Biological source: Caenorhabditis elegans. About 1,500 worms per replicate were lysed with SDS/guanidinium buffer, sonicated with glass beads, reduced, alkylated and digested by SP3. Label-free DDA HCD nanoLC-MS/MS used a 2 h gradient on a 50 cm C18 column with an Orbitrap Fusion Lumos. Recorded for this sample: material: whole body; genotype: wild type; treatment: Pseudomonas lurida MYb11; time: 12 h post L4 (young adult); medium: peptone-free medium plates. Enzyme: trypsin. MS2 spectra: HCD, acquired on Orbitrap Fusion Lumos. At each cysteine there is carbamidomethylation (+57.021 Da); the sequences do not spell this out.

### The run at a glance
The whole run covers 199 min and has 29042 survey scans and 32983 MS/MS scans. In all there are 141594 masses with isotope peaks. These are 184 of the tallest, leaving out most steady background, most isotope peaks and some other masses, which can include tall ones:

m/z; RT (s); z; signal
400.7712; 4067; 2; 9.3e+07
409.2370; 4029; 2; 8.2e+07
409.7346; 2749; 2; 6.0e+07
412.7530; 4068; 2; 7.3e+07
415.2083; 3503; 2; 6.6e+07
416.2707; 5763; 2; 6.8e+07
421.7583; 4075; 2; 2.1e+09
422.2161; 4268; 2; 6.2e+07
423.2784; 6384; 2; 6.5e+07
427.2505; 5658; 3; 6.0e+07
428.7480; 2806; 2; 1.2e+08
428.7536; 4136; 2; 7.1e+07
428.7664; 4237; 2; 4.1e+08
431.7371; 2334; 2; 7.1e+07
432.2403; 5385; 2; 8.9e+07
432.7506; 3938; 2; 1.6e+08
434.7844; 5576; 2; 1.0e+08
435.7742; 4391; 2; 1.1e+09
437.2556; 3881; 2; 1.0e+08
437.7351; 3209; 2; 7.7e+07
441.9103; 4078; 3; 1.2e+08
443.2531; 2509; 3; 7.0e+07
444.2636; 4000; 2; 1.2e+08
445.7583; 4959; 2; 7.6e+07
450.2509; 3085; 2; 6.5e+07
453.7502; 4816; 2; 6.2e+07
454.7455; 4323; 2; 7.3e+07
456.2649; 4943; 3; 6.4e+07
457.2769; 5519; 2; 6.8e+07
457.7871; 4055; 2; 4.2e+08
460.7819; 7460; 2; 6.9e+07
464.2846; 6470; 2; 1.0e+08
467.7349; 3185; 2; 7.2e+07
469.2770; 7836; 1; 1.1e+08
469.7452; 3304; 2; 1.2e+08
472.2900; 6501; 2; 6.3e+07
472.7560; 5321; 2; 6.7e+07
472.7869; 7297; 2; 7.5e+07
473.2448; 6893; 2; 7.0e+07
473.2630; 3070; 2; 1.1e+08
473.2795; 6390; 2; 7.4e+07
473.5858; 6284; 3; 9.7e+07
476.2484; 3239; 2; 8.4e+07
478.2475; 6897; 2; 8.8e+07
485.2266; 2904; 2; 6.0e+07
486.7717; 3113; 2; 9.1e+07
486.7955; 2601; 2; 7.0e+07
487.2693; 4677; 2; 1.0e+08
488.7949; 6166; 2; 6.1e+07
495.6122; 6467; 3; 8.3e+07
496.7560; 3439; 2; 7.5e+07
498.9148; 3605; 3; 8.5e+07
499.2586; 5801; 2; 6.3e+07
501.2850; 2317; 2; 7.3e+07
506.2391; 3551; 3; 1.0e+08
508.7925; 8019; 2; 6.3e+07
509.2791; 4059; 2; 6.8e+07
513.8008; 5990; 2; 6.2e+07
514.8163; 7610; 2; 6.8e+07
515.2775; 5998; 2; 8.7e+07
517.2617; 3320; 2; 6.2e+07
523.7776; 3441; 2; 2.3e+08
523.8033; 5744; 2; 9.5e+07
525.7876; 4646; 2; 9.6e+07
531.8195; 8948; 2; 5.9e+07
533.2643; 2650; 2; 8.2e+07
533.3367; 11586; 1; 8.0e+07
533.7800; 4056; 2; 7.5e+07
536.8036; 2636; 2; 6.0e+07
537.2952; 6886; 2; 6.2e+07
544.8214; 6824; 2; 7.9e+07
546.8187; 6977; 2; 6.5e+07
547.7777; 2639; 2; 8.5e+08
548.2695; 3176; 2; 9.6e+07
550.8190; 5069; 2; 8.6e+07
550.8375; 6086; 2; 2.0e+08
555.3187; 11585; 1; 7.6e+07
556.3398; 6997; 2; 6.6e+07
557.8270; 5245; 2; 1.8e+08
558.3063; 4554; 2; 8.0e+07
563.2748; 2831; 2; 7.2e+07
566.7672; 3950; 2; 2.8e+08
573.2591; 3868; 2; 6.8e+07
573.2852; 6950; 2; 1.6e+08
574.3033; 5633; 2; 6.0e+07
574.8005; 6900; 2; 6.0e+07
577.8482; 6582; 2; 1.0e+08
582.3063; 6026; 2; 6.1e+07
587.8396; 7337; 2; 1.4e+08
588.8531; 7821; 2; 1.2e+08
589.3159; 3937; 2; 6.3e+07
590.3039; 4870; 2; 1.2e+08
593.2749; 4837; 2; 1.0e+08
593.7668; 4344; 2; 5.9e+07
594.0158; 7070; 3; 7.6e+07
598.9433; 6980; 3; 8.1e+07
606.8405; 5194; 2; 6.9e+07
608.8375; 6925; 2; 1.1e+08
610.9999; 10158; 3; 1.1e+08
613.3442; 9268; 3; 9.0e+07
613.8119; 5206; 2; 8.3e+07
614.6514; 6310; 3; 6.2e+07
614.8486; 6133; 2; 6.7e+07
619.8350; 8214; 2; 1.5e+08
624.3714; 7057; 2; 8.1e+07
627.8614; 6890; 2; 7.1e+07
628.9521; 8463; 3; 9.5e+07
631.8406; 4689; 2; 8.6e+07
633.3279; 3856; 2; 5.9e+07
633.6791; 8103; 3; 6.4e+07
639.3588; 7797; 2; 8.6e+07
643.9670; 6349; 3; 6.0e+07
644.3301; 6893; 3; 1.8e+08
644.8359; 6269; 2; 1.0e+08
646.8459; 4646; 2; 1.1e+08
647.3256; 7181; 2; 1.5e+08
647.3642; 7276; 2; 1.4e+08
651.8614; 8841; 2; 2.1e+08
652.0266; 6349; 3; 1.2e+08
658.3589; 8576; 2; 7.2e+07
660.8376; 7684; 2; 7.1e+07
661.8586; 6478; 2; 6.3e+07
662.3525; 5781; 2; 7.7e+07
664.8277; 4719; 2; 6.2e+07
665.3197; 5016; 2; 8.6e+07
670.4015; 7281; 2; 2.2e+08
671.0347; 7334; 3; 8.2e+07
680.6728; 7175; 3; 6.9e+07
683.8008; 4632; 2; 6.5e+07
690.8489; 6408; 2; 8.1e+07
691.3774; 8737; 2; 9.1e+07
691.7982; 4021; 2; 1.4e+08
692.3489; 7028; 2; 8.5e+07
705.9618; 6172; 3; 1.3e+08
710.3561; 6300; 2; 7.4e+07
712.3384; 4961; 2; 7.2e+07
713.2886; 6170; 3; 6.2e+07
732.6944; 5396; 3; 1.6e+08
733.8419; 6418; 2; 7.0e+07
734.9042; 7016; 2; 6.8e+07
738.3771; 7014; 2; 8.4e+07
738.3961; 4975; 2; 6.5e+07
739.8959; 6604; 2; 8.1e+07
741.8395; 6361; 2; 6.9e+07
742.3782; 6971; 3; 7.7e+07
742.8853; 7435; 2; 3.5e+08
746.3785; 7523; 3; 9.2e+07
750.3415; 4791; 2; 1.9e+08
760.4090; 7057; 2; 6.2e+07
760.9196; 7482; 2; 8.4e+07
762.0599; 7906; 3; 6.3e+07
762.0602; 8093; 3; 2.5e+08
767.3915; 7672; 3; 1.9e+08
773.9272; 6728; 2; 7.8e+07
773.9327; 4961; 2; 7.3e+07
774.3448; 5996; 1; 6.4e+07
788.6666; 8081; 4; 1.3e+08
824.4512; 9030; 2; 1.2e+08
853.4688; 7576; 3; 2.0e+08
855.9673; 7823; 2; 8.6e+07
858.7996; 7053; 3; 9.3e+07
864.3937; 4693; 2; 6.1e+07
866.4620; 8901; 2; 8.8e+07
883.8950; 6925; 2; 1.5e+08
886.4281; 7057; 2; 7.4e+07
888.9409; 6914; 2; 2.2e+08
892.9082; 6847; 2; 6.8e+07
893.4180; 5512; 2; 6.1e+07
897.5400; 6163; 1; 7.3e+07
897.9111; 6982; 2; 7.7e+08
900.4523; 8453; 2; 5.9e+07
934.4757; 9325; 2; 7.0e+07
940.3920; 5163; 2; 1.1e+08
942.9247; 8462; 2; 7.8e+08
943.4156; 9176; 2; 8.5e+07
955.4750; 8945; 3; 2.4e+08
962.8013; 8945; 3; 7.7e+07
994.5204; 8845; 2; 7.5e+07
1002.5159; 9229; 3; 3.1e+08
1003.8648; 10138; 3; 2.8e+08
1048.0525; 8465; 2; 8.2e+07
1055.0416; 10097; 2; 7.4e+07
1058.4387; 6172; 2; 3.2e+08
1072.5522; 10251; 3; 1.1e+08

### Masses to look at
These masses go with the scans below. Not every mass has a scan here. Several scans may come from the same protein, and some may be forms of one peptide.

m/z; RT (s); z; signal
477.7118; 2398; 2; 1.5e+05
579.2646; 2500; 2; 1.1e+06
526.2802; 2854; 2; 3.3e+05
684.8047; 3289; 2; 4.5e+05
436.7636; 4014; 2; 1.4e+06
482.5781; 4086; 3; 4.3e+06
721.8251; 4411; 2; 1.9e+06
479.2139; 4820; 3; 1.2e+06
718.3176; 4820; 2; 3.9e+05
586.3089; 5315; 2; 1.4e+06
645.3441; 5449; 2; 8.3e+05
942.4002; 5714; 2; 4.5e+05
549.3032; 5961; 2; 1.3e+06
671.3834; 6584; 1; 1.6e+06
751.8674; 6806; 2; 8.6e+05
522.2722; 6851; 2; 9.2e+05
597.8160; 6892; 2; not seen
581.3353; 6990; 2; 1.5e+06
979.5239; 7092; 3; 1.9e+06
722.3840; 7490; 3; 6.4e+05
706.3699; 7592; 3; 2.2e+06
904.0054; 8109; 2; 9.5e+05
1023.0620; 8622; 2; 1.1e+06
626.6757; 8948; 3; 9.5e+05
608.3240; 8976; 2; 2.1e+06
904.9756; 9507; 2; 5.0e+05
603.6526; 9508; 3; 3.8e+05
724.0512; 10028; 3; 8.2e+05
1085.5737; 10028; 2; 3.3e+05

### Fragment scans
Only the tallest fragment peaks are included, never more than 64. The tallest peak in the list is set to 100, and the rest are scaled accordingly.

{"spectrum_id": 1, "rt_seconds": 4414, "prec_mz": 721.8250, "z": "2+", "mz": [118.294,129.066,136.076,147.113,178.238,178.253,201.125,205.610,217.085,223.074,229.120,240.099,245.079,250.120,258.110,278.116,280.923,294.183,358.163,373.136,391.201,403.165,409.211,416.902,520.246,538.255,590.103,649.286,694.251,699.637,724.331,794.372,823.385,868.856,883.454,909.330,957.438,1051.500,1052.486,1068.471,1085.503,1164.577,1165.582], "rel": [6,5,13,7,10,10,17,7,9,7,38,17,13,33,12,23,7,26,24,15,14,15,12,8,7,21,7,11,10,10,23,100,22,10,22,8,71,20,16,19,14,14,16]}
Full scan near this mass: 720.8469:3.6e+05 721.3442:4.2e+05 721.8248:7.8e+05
Candidate peptides: {"LDEQYAGQEDFK": "almost certain"}
Matched peaks: 147.113 = y1, 294.183 = y2, 409.211 = y3, 538.255 = y4, 794.372 = y7, 957.438 = y8, 1085.503 = y9, 229.120 = b2, 358.163 = b3, 649.286 = b5, 391.201 = y3-18, 520.246 = y4-18, 1068.471 = y9-17, 201.125 = a2, 129.066 = internal AG, 217.085 = internal DE-28, 240.099 = internal EQ-18, 245.079 = internal DE, 258.110 = internal EQ, 373.136 = internal DEQ, 136.076 = imm(Y)

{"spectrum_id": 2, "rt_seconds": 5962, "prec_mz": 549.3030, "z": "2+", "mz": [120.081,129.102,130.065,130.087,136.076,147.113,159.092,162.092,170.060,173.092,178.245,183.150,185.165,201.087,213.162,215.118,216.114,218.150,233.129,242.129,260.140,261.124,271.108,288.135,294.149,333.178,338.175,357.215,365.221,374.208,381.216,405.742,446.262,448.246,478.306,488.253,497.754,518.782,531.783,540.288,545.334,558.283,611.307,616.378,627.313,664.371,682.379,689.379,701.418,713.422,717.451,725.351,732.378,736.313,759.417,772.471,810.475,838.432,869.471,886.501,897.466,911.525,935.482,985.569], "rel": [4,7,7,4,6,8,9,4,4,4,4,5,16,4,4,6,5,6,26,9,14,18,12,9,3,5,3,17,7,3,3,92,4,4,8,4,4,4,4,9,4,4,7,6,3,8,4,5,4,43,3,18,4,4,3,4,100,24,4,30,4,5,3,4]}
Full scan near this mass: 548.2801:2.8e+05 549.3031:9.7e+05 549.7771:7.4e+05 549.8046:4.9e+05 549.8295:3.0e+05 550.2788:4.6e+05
Candidate peptides: {"WTPPAVIGEK": "almost certain"}
Matched peaks: 147.113 = y1, 333.178 = y3, 446.262 = y4, 545.334 = y5, 713.422 = y7, 357.215 = y7(2+), 810.475 = y8, 405.742 = y8(2+), 911.525 = y9, 288.135 = b2, 129.102 = y1-18, 130.087 = y1-17, 260.140 = a2, 185.165 = internal VI-28, 213.162 = internal VI, 365.221 = internal PPAV, 478.306 = internal PPAVI, 159.092 = imm(W)

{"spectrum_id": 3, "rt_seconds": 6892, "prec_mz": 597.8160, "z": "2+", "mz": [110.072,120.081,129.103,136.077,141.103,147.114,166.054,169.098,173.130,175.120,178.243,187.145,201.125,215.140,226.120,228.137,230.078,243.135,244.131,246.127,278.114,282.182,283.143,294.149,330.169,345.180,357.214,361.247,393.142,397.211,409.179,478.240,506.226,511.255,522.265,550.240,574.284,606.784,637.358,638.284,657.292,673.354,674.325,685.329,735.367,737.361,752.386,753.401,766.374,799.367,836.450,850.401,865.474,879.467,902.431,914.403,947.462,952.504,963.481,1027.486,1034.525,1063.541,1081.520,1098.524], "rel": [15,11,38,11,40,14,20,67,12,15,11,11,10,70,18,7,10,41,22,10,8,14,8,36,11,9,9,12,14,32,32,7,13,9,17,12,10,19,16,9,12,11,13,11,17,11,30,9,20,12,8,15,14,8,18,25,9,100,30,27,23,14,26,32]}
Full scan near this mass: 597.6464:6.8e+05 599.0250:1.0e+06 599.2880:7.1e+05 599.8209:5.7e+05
Candidate peptides: {"LESLDFETLK": "almost certain"}
Matched peaks: 147.114 = y1, 361.247 = y3, 637.358 = y5, 752.386 = y6, 865.474 = y7, 952.504 = y8, 243.135 = b2, 330.169 = b3, 129.103 = y1-18, 735.367 = y6-17, 1063.541 = y9-18, 215.140 = a2, 120.081 = imm(F)

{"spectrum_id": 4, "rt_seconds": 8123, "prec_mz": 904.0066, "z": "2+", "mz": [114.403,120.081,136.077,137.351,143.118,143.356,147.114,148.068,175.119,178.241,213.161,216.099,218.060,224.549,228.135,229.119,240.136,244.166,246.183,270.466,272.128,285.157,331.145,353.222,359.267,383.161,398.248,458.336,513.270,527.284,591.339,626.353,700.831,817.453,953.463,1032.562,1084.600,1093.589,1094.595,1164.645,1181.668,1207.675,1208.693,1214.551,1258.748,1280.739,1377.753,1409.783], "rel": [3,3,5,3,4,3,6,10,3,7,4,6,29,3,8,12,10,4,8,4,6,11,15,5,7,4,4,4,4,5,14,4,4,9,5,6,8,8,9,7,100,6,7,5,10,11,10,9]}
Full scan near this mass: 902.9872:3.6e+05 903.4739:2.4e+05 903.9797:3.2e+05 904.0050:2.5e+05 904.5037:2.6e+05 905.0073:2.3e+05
Candidate peptides: {"GLNIEVPPSVNLTIGQR": "highly likely"}
Matched peaks: 175.119 = y1, 1181.668 = y11, 591.339 = y11(2+), 1280.739 = y12, 1409.783 = y13, 285.157 = b3, 527.284 = b5, 626.353 = b6, 1164.645 = y11-17, 143.118 = a2, 228.135 = internal LN, 229.119 = internal EV

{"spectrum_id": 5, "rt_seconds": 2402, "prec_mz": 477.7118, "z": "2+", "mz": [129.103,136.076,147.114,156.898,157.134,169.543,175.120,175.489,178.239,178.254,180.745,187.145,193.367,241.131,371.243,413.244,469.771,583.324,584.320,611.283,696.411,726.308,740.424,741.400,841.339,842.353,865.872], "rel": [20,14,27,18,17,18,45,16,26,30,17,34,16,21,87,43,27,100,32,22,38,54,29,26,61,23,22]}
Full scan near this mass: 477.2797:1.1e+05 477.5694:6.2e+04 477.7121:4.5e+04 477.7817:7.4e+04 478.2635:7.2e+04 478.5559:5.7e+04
Candidate peptides: {"LDDDYGTR": "highly likely"}
Matched peaks: 175.120 = y1, 611.283 = y5, 726.308 = y6, 841.339 = y7, 136.076 = imm(Y)

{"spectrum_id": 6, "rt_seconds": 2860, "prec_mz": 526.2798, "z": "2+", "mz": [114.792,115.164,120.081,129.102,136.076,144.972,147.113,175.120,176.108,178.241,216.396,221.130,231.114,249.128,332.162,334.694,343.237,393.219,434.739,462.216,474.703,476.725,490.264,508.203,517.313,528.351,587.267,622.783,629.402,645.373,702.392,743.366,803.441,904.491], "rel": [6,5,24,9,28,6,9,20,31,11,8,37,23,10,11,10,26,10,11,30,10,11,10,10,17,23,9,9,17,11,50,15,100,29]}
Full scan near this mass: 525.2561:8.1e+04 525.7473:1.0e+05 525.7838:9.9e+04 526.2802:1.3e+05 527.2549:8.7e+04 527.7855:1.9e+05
Candidate peptides: {"FTTGQTIQR": "almost certain"}
Matched peaks: 175.120 = y1, 517.313 = y4, 645.373 = y5, 702.392 = y6, 803.441 = y7, 904.491 = y8, 249.128 = b2, 393.219 = y7-18(2+), 231.114 = b2-18, 332.162 = b3-18, 221.130 = a2, 120.081 = imm(F)

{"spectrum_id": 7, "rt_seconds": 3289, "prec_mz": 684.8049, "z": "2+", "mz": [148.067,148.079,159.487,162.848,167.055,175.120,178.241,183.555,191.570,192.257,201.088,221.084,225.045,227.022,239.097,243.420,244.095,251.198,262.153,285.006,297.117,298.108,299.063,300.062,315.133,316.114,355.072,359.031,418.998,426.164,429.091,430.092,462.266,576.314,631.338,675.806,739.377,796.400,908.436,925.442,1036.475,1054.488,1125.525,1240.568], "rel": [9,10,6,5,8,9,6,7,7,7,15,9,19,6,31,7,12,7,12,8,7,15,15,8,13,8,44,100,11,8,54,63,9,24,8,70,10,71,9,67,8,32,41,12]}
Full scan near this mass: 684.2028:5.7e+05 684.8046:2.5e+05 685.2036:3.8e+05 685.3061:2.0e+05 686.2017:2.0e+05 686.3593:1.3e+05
Candidate peptides: {"QDAEEGYNSLSR": "almost certain"}
Matched peaks: 175.120 = y1, 262.153 = y2, 462.266 = y4, 576.314 = y5, 739.377 = y6, 796.400 = y7, 925.442 = y8, 1054.488 = y9, 1125.525 = y10, 244.095 = b2, 315.133 = b3, 1036.475 = y9-18, 298.108 = b3-17, 426.164 = b4-18, 675.806 = prec-18(2+), 201.088 = internal AE, 316.114 = internal DAE

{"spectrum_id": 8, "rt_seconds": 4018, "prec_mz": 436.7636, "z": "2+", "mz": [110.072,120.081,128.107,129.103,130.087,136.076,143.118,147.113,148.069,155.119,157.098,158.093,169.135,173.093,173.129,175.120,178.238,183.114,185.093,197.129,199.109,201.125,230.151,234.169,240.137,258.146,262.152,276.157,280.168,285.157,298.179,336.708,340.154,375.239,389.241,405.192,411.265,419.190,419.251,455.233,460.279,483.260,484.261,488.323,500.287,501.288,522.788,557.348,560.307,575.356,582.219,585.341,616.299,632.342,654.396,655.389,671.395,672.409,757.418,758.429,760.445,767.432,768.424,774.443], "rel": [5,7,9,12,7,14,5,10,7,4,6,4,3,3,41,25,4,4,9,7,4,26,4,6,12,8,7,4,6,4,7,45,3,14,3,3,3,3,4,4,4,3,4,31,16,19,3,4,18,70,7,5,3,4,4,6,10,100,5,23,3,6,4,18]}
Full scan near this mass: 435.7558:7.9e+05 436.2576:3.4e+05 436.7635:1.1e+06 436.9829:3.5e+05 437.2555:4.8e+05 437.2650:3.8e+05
Candidate peptides: {"VTPSLISR": "almost certain"}
Matched peaks: 175.120 = y1, 262.152 = y2, 375.239 = y3, 488.323 = y4, 575.356 = y5, 672.409 = y6, 336.708 = y6(2+), 201.125 = b2, 298.179 = b3, 158.093 = y1-17, 557.348 = y5-18, 654.396 = y6-18, 655.389 = y6-17, 183.114 = b2-18, 280.168 = b3-18, 173.129 = a2, 157.098 = internal PS-28, 185.093 = internal PS, 199.109 = internal TP, 411.265 = internal PSLI

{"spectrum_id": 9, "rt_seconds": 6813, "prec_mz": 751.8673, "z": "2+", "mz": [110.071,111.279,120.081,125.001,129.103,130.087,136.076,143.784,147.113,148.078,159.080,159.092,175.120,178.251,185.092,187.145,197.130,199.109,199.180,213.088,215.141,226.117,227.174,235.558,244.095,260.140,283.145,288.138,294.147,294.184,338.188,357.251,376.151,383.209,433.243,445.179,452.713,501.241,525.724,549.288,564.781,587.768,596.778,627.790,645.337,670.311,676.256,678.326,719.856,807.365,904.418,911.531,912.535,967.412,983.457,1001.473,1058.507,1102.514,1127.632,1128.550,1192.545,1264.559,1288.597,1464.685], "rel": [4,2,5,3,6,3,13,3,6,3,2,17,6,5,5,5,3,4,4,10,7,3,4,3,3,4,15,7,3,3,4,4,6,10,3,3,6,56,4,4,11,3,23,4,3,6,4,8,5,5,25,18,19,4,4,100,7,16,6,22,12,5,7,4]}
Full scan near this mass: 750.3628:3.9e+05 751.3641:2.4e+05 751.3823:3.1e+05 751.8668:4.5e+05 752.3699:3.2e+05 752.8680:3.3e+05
Candidate peptides: {"ITWTPPEESTWR": "almost certain"}
Matched peaks: 175.120 = y1, 549.288 = y4, 678.326 = y5, 807.365 = y6, 904.418 = y7, 452.713 = y7(2+), 1001.473 = y8, 501.241 = y8(2+), 1102.514 = y9, 1288.597 = y10, 215.141 = b2, 983.457 = y8-18, 197.130 = b2-18, 383.209 = b3-18, 187.145 = a2, 199.109 = internal TP, 260.140 = internal TW-28, 288.138 = internal TW, 159.092 = imm(W)

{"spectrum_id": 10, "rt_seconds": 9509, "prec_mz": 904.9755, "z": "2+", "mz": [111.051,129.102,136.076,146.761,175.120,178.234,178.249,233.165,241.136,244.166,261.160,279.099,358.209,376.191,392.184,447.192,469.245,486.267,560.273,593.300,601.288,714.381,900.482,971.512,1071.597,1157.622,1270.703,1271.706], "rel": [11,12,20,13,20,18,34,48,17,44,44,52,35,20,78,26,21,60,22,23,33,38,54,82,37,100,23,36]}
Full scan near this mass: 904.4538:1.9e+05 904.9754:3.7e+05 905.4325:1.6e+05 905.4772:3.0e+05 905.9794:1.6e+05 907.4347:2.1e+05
Candidate peptides: {"YDIFISVASVLDQNPK": "almost certain"}
Matched peaks: 244.166 = y2, 358.209 = y3, 486.267 = y4, 601.288 = y5, 714.381 = y6, 900.482 = y8, 971.512 = y9, 1157.622 = y11, 1270.703 = y12, 279.099 = b2, 392.184 = b3, 129.102 = y1-18, 469.245 = y4-17, 233.165 = internal IF-28, 261.160 = internal IF, 136.076 = imm(Y), 1271.706 = y12 13C

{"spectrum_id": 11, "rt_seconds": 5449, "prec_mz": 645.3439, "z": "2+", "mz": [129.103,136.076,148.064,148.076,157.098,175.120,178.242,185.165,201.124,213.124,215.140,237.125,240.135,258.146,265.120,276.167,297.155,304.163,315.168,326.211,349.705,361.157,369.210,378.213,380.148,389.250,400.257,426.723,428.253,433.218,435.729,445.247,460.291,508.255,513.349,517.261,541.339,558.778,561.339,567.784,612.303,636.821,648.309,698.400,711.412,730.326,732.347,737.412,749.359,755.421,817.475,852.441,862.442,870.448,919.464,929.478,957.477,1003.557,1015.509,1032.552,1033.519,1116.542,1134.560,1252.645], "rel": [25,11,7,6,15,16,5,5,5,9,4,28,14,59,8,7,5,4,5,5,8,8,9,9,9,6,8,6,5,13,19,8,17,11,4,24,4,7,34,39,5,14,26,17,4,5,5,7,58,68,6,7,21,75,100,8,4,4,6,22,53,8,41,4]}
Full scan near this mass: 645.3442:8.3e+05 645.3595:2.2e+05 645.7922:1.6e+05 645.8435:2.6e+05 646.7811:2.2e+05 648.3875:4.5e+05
Candidate peptides: {"SGLLGLTSQGSNR": "almost certain"}
Matched peaks: 175.120 = y1, 433.218 = y4, 648.309 = y6, 749.359 = y7, 862.442 = y8, 919.464 = y9, 1032.552 = y10, 258.146 = b3, 428.253 = b5, 541.339 = b6, 240.135 = b3-18, 711.412 = b8-18, 400.257 = a5

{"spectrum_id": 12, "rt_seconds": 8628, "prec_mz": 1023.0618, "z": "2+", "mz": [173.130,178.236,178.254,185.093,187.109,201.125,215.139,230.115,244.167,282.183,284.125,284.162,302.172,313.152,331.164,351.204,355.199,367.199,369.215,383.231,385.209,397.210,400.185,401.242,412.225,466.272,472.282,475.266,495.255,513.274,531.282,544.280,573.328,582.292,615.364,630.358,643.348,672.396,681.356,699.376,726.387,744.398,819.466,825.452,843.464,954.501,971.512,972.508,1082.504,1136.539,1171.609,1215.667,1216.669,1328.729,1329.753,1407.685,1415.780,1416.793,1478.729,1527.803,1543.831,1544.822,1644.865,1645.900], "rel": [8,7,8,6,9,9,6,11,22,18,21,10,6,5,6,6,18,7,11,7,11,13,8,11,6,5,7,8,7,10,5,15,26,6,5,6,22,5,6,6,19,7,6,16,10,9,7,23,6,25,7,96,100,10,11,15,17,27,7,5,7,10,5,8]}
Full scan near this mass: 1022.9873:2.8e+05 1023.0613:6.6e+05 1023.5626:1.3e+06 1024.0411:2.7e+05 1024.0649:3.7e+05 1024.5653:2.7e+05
Candidate peptides: {"VSITTQSLPGEIFVTVEPK": "almost certain"}
Matched peaks: 244.167 = y2, 472.282 = y4, 573.328 = y5, 672.396 = y6, 819.466 = y7, 1215.667 = y11, 1415.780 = y13, 1543.831 = y14, 187.109 = b2, 401.242 = b4, 355.199 = y3-18, 282.183 = b3-18, 383.231 = b4-18, 699.376 = b7-18, 284.125 = internal PGE, 284.162 = internal SIT-18, 302.172 = internal SIT, 313.152 = internal TTQ-18, 331.164 = internal TTQ, 397.210 = internal LPGE, 544.280 = internal PGEIF, 643.348 = internal PGEIFV, 1216.669 = y11 13C, 1416.793 = y13 13C, 1544.822 = y14 13C

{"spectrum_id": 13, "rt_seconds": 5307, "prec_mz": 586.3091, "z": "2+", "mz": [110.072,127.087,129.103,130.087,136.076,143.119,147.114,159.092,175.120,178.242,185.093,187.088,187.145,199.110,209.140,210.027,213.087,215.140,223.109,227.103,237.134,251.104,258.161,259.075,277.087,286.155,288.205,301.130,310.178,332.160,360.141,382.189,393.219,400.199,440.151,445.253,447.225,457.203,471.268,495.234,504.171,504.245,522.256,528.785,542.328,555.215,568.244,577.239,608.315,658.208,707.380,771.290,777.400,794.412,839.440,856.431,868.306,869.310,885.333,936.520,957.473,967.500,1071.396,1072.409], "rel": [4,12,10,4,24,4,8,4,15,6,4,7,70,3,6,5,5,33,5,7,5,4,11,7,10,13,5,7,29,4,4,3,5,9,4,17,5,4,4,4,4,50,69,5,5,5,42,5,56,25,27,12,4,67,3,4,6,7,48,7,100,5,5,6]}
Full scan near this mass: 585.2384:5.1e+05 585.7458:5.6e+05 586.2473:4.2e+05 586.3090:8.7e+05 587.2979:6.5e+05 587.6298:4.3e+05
Candidate peptides: {"TLYSVYGNVR": "almost certain"}
Matched peaks: 175.120 = y1, 445.253 = y4, 608.315 = y5, 707.380 = y6, 794.412 = y7, 957.473 = y8, 215.140 = b2, 777.400 = y7-17, 447.225 = b4-18, 187.145 = a2, 223.109 = internal YS-28, 251.104 = internal YS, 136.076 = imm(Y)

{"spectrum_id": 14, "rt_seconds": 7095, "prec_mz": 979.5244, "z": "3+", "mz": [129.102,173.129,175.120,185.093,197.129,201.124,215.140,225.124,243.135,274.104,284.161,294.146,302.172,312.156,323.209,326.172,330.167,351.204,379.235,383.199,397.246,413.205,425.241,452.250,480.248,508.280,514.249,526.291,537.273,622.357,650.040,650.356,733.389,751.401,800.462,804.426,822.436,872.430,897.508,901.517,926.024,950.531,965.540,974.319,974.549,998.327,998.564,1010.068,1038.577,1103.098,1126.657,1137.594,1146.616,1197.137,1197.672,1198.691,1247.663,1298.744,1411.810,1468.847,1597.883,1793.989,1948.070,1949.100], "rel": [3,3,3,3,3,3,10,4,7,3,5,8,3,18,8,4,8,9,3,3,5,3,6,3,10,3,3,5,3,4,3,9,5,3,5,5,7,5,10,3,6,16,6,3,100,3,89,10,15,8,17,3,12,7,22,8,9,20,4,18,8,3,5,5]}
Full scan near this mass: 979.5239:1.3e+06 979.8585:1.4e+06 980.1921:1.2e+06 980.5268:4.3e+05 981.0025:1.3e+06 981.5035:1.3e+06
Candidate peptides: {"ELSITTSEGAPGPVEGLTAKPTGPTSIVAR": "almost certain"}
Matched peaks: 175.120 = y1, 800.462 = y8, 901.517 = y9, 998.564 = y10, 1126.657 = y11, 1298.744 = y13, 1468.847 = y15, 1597.883 = y16, 897.508 = y18(2+), 926.024 = y19(2+), 1948.070 = y20, 974.549 = y20(2+), 1010.068 = y21(2+), 1038.577 = y22(2+), 1103.098 = y23(2+), 1146.616 = y24(2+), 1197.137 = y25(2+), 1247.663 = y26(2+), 243.135 = b2, 330.167 = b3, 965.540 = y20-18(2+), 225.124 = b2-18, 312.156 = b3-18, 425.241 = b4-18, 526.291 = b5-18, 1137.594 = b24-17(2+), 215.140 = a2, 302.172 = a3, 173.129 = internal LS-28, 197.129 = internal PV, 201.124 = internal LS, 274.104 = internal SEG, 326.172 = internal PVE, 351.204 = internal PGPV, 480.248 = internal PGPVE

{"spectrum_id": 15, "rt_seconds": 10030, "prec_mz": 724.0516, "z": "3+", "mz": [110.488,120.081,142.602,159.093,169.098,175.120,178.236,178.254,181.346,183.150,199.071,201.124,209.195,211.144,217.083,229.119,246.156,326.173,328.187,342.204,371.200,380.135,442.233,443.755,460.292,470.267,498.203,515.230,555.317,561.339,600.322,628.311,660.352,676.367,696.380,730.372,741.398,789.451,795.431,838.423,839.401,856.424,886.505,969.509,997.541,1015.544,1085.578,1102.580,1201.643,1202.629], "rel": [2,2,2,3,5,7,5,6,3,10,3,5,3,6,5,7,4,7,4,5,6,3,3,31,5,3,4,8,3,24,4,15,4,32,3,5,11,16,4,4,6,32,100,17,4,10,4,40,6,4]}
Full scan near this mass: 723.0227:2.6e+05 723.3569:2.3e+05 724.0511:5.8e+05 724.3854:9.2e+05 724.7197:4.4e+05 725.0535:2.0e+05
Candidate peptides: {"WAEQLIDLVSEPLDTTIAR": "almost certain"}
Matched peaks: 175.120 = y1, 246.156 = y2, 460.292 = y4, 561.339 = y5, 676.367 = y6, 789.451 = y7, 886.505 = y8, 443.755 = y8(2+), 1015.544 = y9, 1102.580 = y10, 1201.643 = y11, 515.230 = b4, 628.311 = b5, 741.398 = b6, 856.424 = b7, 969.509 = b8, 997.541 = y9-18, 498.203 = b4-17, 839.401 = b7-17, 1085.578 = prec(2+), 183.150 = internal PL-28, 199.071 = internal SE-18, 201.124 = internal ID-28, 211.144 = internal PL, 217.083 = internal SE, 229.119 = internal ID, 326.173 = internal PLD, 328.187 = internal DLV, 342.204 = internal LID, 442.233 = internal AEQL, 470.267 = internal QLID, 159.093 = imm(W)

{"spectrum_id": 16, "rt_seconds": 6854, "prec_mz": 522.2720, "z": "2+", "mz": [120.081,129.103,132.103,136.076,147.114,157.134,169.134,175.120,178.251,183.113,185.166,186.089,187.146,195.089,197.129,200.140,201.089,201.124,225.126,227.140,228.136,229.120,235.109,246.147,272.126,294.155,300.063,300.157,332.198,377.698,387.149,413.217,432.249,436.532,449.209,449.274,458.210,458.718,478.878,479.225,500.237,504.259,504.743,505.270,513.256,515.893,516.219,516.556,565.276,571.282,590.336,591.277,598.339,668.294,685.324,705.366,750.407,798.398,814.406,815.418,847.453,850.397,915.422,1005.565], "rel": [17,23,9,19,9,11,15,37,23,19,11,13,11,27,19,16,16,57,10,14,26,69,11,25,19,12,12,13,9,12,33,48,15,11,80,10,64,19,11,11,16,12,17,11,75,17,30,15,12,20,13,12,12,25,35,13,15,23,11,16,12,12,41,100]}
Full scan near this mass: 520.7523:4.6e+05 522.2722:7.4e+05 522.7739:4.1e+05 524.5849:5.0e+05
Candidate peptides: {"LDAEAANLNI": "almost certain"}
Matched peaks: 132.103 = y1, 246.147 = y2, 815.418 = y8, 229.120 = b2, 300.157 = b3, 500.237 = b5, 571.282 = b6, 685.324 = b7, 798.398 = b8, 228.136 = y2-18, 668.294 = b7-17, 201.124 = a2, 272.126 = internal AEA, 413.217 = internal ANLN

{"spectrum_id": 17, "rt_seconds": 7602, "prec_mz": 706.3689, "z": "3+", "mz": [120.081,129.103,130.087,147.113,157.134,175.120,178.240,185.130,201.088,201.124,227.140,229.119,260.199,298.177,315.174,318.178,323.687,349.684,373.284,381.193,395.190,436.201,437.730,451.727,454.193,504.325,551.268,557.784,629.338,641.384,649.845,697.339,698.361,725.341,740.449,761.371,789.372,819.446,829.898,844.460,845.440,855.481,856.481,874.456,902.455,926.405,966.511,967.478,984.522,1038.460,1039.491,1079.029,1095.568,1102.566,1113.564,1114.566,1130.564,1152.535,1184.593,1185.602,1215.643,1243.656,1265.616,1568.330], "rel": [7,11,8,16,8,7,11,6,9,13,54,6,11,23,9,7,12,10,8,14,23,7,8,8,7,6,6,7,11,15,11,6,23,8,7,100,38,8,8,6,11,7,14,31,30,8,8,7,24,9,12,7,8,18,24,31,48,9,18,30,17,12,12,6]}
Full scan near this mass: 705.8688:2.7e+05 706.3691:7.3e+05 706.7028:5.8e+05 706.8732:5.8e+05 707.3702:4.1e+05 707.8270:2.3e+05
Candidate peptides: {"RLTSGNCIIDILPEVDSSK": "almost certain"}
Matched peaks: 147.113 = y1, 436.201 = y4, 761.371 = y7, 381.193 = y7(2+), 874.456 = y8, 437.730 = y8(2+), 1102.566 = y10, 1215.643 = y11, 629.338 = b6, 315.174 = b6(2+), 789.372 = b7, 395.190 = b7(2+), 902.455 = b8, 451.727 = b8(2+), 1130.564 = b10, 1243.656 = b11, 129.103 = y1-18, 130.087 = y1-17, 201.124 = internal ID-28, 229.119 = internal ID

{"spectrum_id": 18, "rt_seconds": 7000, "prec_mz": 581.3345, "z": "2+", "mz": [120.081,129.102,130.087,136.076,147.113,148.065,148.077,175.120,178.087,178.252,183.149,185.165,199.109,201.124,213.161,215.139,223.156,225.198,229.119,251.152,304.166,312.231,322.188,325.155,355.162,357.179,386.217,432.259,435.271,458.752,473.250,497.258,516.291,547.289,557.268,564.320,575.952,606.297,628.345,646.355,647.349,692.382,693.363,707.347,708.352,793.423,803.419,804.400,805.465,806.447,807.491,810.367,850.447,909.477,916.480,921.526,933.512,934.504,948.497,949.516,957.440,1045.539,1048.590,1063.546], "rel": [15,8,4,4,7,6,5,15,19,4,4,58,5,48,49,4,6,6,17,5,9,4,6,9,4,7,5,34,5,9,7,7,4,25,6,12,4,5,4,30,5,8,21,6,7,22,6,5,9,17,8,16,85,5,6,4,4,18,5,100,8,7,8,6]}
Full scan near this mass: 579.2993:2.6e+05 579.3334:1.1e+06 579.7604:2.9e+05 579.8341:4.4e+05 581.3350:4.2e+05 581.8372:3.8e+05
Candidate peptides: {"LVVGFVDGSIR": "almost certain"}
Matched peaks: 175.120 = y1, 432.259 = y4, 547.289 = y5, 646.355 = y6, 793.423 = y7, 850.447 = y8, 949.516 = y9, 1048.590 = y10, 213.161 = b2, 312.231 = b3, 628.345 = y6-18, 185.165 = a2, 201.124 = internal SI, 304.166 = internal VGF, 120.081 = imm(F)

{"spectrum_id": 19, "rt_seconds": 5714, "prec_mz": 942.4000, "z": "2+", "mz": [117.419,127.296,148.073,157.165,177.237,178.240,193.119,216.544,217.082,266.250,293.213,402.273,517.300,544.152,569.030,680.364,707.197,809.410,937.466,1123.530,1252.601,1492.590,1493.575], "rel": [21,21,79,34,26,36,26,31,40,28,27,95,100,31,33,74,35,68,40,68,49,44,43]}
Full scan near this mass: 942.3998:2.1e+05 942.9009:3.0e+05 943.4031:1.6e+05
Candidate peptides: {"SEDDNAEWQEYN(+0.98)GVVK": "almost certain"}
Matched peaks: 402.273 = y4, 517.300 = y5, 680.364 = y6, 809.410 = y7, 937.466 = y8, 1252.601 = y10, 217.082 = b2, 544.152 = b5-17

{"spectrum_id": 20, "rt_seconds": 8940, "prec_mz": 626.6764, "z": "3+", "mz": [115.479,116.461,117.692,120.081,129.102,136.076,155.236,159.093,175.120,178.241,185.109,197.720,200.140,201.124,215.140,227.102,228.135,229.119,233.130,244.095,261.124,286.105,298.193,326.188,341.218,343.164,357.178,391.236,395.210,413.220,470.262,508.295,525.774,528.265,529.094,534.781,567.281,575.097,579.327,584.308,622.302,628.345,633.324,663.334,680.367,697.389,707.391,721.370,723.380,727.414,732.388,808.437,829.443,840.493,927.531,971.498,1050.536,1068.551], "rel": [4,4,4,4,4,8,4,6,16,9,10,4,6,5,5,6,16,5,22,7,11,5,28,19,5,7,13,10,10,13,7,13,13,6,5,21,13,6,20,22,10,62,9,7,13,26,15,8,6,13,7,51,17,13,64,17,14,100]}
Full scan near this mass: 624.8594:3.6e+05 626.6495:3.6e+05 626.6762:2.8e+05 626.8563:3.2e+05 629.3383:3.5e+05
Candidate peptides: {"LNLDQLIPYTQYQIR": "almost certain"}
Matched peaks: 175.120 = y1, 579.327 = y4, 707.391 = y5, 808.437 = y6, 971.498 = y7, 1068.551 = y8, 534.781 = y8(2+), 228.135 = b2, 341.218 = b3, 584.308 = b5, 697.389 = b6, 1050.536 = y8-18, 525.774 = y8-18(2+), 567.281 = b5-17, 680.367 = b6-17, 200.140 = a2, 201.124 = internal LD-28, 229.119 = internal LD, 233.130 = internal PY-28, 244.095 = internal DQ, 261.124 = internal PY, 343.164 = internal NLD, 357.178 = internal LDQ, 470.262 = internal LDQL, 136.076 = imm(Y)

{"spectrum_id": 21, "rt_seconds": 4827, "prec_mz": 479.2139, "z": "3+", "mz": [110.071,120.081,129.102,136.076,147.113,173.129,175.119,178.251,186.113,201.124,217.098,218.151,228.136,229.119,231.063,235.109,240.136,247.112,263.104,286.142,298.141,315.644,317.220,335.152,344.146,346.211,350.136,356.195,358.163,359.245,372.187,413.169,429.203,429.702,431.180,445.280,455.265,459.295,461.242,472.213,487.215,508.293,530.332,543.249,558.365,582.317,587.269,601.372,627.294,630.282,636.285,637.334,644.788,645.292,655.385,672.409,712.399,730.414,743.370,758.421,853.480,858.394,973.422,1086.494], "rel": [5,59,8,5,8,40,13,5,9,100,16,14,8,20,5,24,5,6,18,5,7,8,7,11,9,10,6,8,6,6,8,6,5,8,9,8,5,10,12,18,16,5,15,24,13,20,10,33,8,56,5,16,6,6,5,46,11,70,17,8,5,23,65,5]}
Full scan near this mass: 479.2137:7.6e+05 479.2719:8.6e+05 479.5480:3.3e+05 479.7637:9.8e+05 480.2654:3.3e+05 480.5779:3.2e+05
Candidate peptides: {"FDSIDDLSAHCR": "almost certain"}
Matched peaks: 175.119 = y1, 335.152 = y2, 472.213 = y3, 543.249 = y4, 630.282 = y5, 315.644 = y5(2+), 743.370 = y6, 372.187 = y6(2+), 858.394 = y7, 429.702 = y7(2+), 973.422 = y8, 487.215 = y8(2+), 587.269 = y10(2+), 644.788 = y11(2+), 263.104 = b2, 350.136 = b3, 235.109 = a2, 344.146 = internal IDD, 431.180 = internal DSID, 110.071 = imm(H), 120.081 = imm(F), 645.292 = y11(2+) 13C
Likely interfering peptide: DIEAALQAK/2 at m/z 479.76, with 147.113 = y1, 218.151 = y2, 229.119 = b2, 346.211 = y3, 358.163 = b3, 429.203 = b4, 459.295 = y4, 530.332 = y5, 601.372 = y6, 730.414 = y7

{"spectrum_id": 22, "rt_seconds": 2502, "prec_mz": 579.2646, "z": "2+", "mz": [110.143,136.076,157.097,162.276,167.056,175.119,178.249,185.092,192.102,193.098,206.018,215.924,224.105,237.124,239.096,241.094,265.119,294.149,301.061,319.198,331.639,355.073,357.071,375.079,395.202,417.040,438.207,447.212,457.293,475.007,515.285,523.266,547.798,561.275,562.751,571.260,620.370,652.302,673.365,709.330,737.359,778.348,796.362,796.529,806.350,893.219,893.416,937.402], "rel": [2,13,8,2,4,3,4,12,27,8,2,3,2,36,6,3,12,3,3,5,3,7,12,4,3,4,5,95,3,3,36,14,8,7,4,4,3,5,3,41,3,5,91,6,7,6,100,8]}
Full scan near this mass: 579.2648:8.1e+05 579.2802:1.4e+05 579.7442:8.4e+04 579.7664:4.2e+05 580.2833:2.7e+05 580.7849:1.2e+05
Candidate peptides: {"YTPSGEANYR": "almost certain"}
Matched peaks: 175.119 = y1, 523.266 = y4, 652.302 = y5, 709.330 = y6, 796.362 = y7, 893.416 = y8, 447.212 = y8(2+), 265.119 = b2, 778.348 = y7-18, 438.207 = y8-18(2+), 237.124 = a2, 157.097 = internal PS-28, 185.092 = internal PS, 136.076 = imm(Y)

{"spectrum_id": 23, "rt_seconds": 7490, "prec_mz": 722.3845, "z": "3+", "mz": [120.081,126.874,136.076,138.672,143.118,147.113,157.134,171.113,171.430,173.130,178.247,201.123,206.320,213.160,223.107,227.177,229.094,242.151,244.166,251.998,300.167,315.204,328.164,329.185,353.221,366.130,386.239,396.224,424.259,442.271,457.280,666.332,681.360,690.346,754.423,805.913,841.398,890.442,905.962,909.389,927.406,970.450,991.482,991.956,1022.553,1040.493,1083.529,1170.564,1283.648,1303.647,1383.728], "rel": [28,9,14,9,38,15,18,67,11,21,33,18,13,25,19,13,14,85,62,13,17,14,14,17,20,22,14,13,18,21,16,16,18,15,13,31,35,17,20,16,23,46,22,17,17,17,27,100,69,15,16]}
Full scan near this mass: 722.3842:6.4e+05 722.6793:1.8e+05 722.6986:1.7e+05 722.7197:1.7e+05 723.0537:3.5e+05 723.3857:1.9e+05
Candidate peptides: {"GLAISLGGNVLSLECSHAAAPK": "almost certain"}
Matched peaks: 147.113 = y1, 244.166 = y2, 315.204 = y3, 386.239 = y4, 457.280 = y5, 681.360 = y7, 841.398 = y8, 970.450 = y9, 1083.529 = y10, 1170.564 = y11, 1283.648 = y12, 805.913 = y16(2+), 905.962 = y18(2+), 171.113 = b2, 242.151 = b3, 442.271 = b5, 890.442 = b18(2+), 424.259 = b5-18, 143.118 = a2, 173.130 = internal IS-28, 201.123 = internal IS, 213.160 = internal VL, 229.094 = internal GGN, 328.164 = internal GGNV

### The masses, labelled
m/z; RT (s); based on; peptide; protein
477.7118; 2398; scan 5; LDDDYGTR; let-805
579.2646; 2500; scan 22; YTPSGEANYR; let-805
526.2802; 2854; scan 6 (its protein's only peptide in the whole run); FTTGQTIQR; sel-1 (rests on one peptide)
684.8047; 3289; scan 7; QDAEEGYNSLSR; let-805
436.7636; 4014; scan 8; VTPSLISR; let-805
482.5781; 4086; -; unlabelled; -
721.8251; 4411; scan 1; LDEQYAGQEDFK; let-805
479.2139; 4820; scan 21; FDSIDDLSAHCR; acl-1
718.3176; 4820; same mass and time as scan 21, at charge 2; FDSIDDLSAHCR; acl-1
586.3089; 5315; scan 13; TLYSVYGNVR; let-805
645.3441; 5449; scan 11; SGLLGLTSQGSNR; 3E324
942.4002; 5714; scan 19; SEDDNAEWQEYN(+0.98)GVVK; let-805
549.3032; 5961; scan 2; WTPPAVIGEK; let-805
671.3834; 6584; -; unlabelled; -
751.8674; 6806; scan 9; ITWTPPEESTWR; let-805
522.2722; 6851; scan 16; LDAEAANLNI; acl-1
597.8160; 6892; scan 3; LESLDFETLK; let-805
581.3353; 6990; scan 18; LVVGFVDGSIR; 3E324
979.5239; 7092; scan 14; ELSITTSEGAPGPVEGLTAKPTGPTSIVAR; let-805
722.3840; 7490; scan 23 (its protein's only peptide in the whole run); GLAISLGGNVLSLECSHAAAPK; RING-type domain-containing protein (O45722) (rests on one peptide)
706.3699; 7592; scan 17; RLTSGNCIIDILPEVDSSK; acl-1
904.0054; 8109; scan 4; GLNIEVPPSVNLTIGQR; plin-1
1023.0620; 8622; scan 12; VSITTQSLPGEIFVTVEPK; let-805
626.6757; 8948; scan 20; LNLDQLIPYTQYQIR; let-805
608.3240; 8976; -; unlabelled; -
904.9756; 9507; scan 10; YDIFISVASVLDQNPK; let-805
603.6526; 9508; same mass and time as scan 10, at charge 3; YDIFISVASVLDQNPK; let-805
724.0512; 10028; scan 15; WAEQLIDLVSEPLDTTIAR; let-805
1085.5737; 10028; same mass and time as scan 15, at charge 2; WAEQLIDLVSEPLDTTIAR; let-805

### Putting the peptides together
- Scans 1, 2, 3, 5, 7, 8, 9, 10, 12, 13, 14, 15, 19, 20 and 22: 15 peptides of Fibronectin type-III domain-containing protein (let-805, Q9UB28). These scans cover residues 2512-2541, 2681-2695, 2757-2766, 2869-2884, 2943-2964, 3027-3045, 3376-3385, 3389-3404, 3598-3607, 4012-4019, 4074-4093, 4195-4206 and 4400-4418 of its 4450 residues.
- Scans 11 and 18: 2 peptides of WD repeat-containing protein 55 (3E324, G5EEZ4). These scans cover residues 21-31 and 239-251 of its 383 residues.
- Scans 16, 17 and 21: 3 peptides of Putative 1-acyl-sn-glycerol-3-phosphate acyltransferase acl-1 (acl-1, Q93841). These scans cover residues 213-243 and 253-262 of its 262 residues.